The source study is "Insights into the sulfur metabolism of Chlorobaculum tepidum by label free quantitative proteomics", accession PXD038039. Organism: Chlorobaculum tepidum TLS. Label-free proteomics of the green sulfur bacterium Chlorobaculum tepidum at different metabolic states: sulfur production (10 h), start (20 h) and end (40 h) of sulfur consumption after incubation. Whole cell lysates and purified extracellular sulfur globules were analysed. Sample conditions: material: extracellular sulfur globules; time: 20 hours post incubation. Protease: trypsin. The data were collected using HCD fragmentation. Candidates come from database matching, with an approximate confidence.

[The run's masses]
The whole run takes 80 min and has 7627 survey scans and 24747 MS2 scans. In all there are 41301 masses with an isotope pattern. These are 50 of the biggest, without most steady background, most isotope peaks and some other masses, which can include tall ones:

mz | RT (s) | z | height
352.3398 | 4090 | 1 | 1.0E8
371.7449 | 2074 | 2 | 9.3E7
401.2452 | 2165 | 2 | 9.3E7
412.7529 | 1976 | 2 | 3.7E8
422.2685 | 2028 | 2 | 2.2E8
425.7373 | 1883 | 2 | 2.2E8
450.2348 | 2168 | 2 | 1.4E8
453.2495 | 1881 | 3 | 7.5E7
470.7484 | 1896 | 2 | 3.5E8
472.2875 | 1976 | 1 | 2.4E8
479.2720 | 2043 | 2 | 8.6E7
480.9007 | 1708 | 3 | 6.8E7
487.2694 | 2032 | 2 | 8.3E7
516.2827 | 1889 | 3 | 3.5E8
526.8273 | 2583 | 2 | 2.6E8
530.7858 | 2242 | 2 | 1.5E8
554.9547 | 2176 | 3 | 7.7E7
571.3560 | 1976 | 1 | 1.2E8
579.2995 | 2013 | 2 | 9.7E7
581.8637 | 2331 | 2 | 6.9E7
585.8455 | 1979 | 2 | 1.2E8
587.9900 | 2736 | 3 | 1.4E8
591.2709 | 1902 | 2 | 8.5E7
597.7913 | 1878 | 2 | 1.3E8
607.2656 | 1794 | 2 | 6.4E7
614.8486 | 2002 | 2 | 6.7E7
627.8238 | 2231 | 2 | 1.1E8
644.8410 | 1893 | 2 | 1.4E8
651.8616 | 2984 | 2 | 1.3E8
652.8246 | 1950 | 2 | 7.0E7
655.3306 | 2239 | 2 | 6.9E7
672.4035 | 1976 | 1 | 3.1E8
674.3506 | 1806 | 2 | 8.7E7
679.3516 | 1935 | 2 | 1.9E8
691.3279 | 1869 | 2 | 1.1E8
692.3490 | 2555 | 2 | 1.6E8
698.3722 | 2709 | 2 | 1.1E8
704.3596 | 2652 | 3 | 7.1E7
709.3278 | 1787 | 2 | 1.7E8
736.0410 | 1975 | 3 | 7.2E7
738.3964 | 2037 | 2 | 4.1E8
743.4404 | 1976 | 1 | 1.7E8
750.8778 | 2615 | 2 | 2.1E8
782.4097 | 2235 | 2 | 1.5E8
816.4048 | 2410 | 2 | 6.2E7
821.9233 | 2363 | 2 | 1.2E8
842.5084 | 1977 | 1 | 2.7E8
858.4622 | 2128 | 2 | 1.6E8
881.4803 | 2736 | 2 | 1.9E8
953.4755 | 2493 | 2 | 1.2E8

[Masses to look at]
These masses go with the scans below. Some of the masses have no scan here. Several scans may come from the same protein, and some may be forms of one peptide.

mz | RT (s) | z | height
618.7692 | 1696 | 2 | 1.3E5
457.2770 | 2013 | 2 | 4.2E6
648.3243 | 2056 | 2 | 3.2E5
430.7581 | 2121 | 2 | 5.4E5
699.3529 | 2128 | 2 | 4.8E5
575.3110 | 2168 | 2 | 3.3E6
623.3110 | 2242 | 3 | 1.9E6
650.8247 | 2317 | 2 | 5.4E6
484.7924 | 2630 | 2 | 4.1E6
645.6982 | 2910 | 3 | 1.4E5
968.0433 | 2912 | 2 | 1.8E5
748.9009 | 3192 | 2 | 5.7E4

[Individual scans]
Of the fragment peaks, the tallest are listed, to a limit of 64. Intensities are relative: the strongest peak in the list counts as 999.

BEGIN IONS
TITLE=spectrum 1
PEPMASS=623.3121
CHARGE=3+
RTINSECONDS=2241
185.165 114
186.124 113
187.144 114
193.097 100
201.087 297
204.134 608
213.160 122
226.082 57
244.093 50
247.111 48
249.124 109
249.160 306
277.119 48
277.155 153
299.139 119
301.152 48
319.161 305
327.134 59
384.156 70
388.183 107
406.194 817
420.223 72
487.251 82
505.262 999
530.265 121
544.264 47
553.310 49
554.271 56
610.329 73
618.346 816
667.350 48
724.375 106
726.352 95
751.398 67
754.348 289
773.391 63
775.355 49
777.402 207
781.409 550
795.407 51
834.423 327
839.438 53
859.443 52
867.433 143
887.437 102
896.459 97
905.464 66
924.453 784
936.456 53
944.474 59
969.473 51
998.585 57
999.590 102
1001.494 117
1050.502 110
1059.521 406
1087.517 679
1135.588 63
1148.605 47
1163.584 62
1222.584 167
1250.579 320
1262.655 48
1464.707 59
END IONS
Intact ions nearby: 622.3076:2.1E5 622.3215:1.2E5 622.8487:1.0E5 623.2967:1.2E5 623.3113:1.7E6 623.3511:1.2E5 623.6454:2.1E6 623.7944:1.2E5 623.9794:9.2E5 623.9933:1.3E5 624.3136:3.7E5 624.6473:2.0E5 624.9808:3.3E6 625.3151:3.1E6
Matches:
* AENPRGELGYYIVSDGK - very strong, 99%
Fragment annotation:
ion	m/z
internal IV-CO	185.165
y2-H2O	186.124
b2	201.087
y2	204.134
internal IV	213.160
internal EN-H2O	226.082
internal EN	244.093
internal YI-CO	249.160
internal YI	277.155
internal YY-CO	299.139
y3-H2O	301.152
y3	319.161
internal YY	327.134
internal GYY	384.156
y4-H2O	388.183
y4	406.194
y5-H2O	487.251
y5	505.262
b10^2	544.264
internal PRGEL	553.310
internal PRGELG	610.329
y6	618.346
a7	726.352
b7	754.348
y14^2	777.402
y7	781.409
y15^2	834.423
a8	839.438
b8	867.433
a9	896.459
b9	924.453
y8	944.474
y9	1001.494
a10	1059.521
b10	1087.517
a11	1222.584
b11	1250.579

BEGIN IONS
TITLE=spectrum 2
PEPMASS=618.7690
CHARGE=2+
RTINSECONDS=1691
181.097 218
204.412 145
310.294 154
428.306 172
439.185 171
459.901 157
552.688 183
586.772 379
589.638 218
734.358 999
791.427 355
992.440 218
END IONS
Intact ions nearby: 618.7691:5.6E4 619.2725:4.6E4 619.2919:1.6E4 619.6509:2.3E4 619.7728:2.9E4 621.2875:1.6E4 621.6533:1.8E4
Matches:
* M(+15.99)PEEPNFNSR - weak, 60%
Fragment annotation:
ion	m/z
b2-CH4SO	181.097
b4-CH4SO	439.185
prec-CH4SO^2	586.772
y6	734.358
y8	992.440

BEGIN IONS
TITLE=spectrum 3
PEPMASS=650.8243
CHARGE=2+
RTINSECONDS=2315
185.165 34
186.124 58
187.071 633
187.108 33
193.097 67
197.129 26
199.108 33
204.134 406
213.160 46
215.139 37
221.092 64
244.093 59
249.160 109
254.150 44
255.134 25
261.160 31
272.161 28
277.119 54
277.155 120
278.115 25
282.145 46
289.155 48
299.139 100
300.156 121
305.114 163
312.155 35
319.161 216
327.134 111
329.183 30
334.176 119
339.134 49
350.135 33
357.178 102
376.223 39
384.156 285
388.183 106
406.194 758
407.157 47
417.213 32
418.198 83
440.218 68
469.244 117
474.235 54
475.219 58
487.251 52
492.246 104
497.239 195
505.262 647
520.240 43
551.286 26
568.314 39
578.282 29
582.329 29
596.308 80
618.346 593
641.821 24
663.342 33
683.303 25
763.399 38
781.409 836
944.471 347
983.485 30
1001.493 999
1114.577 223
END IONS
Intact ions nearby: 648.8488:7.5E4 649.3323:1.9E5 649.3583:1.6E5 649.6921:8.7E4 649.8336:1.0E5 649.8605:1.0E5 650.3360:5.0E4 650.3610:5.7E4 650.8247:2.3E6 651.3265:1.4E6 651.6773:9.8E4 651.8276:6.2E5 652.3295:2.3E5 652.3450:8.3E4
Relative to scan 1, this peptide measures about 567.28 Da lighter. Shared peaks include that scan's y2, y3, y4, y5, y6, y7, y8 and y9. Shifted by that mass: that scan's b7 to 187.071 (b2 here), b8 to 300.156 (b3 here), b9 to 357.178 (b4 here), b10 to 520.240 (b5 here), b11 to 683.303 (b6 here).
Matches:
* GELGYYIVSDGK - very strong, 99%
Fragment annotation:
ion	m/z
internal IV-CO	185.165
y2-H2O	186.124
b2	187.071
y2-NH3	187.108
internal GY-CO	193.097
y2	204.134
internal IV	213.160
internal GY	221.092
internal YI-CO	249.160
a3	272.161
internal YI	277.155
b3-H2O	282.145
internal YY-CO	299.139
b3	300.156
y3	319.161
internal YY	327.134
a4	329.183
internal LGY	334.176
b4	357.178
internal YIV	376.223
internal GYY	384.156
y4-H2O	388.183
y4	406.194
internal YYI	440.218
y5-H2O	487.251
y9-H2O^2	492.246
internal LGYY	497.239
y5	505.262
b5	520.240
y6	618.346
prec-H2O^2	641.821
b6	683.303
y7-H2O	763.399
y7	781.409
y8	944.471
y9-H2O	983.485
y9	1001.493
y10	1114.577

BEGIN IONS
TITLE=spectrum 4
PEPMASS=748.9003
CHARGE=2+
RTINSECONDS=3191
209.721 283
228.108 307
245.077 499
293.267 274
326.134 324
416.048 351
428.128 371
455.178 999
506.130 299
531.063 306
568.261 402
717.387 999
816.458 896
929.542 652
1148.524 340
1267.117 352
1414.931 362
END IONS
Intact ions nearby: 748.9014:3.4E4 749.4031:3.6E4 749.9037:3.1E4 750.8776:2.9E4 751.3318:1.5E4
Matches:
* (-17.03)-QVDELLVTAEQLR - strong, 90%
Fragment annotation:
ion	m/z
internal DE	245.077
b3	326.134
b4	455.178
b5	568.261
y6	717.387
y7	816.458
y8	929.542

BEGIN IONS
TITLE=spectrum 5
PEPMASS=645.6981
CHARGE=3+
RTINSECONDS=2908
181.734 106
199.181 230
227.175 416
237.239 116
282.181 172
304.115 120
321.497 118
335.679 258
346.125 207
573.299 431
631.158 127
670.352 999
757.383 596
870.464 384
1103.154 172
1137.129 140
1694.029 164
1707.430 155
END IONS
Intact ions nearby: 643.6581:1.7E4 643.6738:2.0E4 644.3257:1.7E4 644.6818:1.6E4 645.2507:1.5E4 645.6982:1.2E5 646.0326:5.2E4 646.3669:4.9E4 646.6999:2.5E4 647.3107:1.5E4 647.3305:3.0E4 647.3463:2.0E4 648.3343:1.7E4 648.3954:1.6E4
Matches:
* LLILDEPTAVLSPPETAR - strong, 90%
Fragment annotation:
ion	m/z
a2	199.181
b2	227.175
y6^2	335.679
y5	573.299
y6	670.352
y7	757.383
y8	870.464

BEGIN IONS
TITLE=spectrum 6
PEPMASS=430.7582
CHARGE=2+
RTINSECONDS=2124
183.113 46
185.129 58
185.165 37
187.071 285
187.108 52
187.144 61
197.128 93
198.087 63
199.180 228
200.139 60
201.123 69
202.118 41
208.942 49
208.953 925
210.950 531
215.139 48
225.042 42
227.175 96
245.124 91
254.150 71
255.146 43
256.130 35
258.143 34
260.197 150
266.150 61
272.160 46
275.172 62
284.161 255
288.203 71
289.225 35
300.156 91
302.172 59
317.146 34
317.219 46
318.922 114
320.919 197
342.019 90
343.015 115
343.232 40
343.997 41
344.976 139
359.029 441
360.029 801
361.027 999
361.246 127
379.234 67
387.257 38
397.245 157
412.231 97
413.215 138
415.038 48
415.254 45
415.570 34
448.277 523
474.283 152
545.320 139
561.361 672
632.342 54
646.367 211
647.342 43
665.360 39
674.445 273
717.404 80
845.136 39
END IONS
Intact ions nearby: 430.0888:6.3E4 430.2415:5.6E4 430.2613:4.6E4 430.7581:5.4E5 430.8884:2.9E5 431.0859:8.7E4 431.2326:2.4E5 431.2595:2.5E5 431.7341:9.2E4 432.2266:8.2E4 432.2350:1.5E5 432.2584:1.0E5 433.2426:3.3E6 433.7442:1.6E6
Matches:
* DAIISTIK - very strong, 99%
Fragment annotation:
ion	m/z
b2	187.071
y2	260.197
a3	272.160
internal IST-H2O	284.161
b3	300.156
internal IST	302.172
y3-H2O	343.232
y3	361.246
internal IIST	415.254
y4	448.277
y5	561.361
y6	674.445

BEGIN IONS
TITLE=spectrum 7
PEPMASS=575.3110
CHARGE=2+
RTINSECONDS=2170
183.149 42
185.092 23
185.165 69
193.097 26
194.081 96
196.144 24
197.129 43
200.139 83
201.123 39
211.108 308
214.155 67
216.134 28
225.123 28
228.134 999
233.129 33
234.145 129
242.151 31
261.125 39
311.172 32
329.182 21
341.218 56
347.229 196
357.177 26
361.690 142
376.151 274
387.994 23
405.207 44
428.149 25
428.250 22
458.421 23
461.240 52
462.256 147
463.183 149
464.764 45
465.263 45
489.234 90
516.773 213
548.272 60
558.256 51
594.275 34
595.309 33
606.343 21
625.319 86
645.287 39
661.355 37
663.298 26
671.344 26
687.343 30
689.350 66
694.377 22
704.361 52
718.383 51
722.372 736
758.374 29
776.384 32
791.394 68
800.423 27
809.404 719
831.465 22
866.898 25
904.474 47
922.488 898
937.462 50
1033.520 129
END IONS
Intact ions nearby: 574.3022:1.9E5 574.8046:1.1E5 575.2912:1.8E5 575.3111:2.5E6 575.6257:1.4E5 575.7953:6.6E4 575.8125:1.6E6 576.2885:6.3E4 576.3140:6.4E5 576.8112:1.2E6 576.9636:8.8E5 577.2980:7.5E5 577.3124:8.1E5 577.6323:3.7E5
Matches:
* VQISPYDLSK - very strong, 99%
Fragment annotation:
ion	m/z
internal SP	185.092
a2	200.139
internal IS	201.123
b2-NH3	211.108
internal QI-CO	214.155
y2-H2O	216.134
b2	228.134
internal PY-CO	233.129
y2	234.145
internal QI	242.151
internal PY	261.125
internal QIS-H2O	311.172
internal QIS	329.182
b3	341.218
y3	347.229
y6^2	361.690
internal PYD	376.151
y7^2	405.207
b4	428.250
internal ISPY	461.240
y4	462.256
internal SPYD	463.183
internal PYDL	489.234
y9-H2O^2	516.773
y5	625.319
b6-NH3	671.344
y6-H2O	704.361
y6	722.372
y7-H2O	791.394
y7	809.404
y8-H2O	904.474
y8	922.488
y9-NH3	1033.520

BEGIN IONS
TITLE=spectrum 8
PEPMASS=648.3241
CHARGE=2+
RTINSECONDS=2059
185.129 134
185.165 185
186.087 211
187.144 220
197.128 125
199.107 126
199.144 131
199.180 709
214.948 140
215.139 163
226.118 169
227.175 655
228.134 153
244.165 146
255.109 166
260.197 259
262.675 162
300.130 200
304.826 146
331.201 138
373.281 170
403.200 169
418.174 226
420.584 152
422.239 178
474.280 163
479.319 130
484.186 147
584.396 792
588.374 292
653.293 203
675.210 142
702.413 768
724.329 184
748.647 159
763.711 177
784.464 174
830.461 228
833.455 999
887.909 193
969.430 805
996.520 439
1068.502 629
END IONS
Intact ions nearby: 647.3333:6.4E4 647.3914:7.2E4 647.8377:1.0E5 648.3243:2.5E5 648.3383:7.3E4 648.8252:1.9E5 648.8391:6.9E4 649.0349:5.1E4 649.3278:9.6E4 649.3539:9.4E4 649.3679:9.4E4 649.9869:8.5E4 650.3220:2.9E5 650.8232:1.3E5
Matches:
* AGGNYMNSQLIK - very strong, 99%
Fragment annotation:
ion	m/z
b3	186.087
y2	260.197
b4	300.130
y3	373.281
y5	588.374
y6	702.413
y7	833.455
y8	996.520

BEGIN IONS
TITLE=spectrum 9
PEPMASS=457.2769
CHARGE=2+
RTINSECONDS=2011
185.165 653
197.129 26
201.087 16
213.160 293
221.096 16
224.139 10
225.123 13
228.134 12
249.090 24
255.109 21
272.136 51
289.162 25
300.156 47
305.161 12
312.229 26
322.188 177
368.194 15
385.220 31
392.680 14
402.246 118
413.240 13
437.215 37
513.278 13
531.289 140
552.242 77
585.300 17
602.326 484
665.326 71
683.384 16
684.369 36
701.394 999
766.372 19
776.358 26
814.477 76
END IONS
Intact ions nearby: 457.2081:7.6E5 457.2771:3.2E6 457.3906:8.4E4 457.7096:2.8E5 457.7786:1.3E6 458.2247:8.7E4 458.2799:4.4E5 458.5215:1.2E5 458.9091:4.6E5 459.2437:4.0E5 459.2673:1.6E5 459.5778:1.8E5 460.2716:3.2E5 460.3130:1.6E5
Matches:
* VIVAELNR - very strong, 99%
Fragment annotation:
ion	m/z
a2	185.165
internal AE	201.087
b2	213.160
internal LN	228.134
y2-NH3	272.136
y2	289.162
internal VAE	300.156
b3	312.229
y3-NH3	385.220
y3	402.246
internal IVAE	413.240
y4-H2O	513.278
y4	531.289
y5-NH3	585.300
y5	602.326
y6-H2O	683.384
y6-NH3	684.369
y6	701.394
y7	814.477

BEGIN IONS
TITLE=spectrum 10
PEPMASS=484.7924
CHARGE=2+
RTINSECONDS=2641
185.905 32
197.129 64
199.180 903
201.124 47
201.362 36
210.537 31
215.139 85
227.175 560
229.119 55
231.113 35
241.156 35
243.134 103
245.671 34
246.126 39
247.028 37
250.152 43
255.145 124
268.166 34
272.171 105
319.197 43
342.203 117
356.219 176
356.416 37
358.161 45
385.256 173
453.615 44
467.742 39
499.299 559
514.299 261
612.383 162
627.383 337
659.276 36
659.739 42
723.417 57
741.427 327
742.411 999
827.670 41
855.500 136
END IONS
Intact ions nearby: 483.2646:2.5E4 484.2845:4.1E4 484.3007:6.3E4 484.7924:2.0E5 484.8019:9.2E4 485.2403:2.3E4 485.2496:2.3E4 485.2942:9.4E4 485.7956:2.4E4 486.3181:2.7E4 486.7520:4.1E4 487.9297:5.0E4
Matches:
* LLDIEIPR - very strong, 99%
Fragment annotation:
ion	m/z
a2	199.180
internal LD-CO	201.124
internal IE-CO	215.139
b2	227.175
internal LD	229.119
internal IE	243.134
y2-NH3	255.145
y2	272.171
b3	342.203
internal IEI	356.219
internal DIE	358.161
y3	385.256
y4	514.299
y5	627.383
y6	742.411
y7	855.500

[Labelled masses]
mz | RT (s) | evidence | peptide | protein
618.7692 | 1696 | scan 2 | M(+15.99)PEEPNFNSR (uncertain) | nuoD, if the peptide is right
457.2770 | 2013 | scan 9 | VIVAELNR | nuoD
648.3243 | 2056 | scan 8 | AGGNYMNSQLIK | ilvE
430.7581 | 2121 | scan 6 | DAIISTIK | ilvE
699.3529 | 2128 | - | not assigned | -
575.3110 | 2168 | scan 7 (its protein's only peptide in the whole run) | VQISPYDLSK | infA (rests on one peptide)
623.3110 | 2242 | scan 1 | AENPRGELGYYIVSDGK | nuoD
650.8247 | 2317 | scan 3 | GELGYYIVSDGK | nuoD
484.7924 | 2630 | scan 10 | LLDIEIPR | nuoD
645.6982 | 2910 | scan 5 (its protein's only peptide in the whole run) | LLILDEPTAVLSPPETAR | ABC transporter, ATP-binding protein (Q4W545) (rests on one peptide)
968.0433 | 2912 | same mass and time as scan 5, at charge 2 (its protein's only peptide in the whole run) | LLILDEPTAVLSPPETAR | ABC transporter, ATP-binding protein (Q4W545) (rests on one peptide)
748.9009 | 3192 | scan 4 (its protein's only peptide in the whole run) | (-17.03)-QVDELLVTAEQLR | Nitroreductase family protein (Q8KFI1) (rests on one peptide)

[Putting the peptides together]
- Scans 1, 3, 9 and 10: 4 peptides of NADH-quinone oxidoreductase subunit D (nuoD, Q8KEC0). These scans cover residues 111-118, 125-132 and 336-352 of its 400 residues. Scan 2 may belong here too.
- Scans 6 and 8: 2 peptides of Branched-chain-amino-acid aminotransferase (ilvE, Q8KC21). These scans cover residues 79-86 and 158-169 of its 303 residues.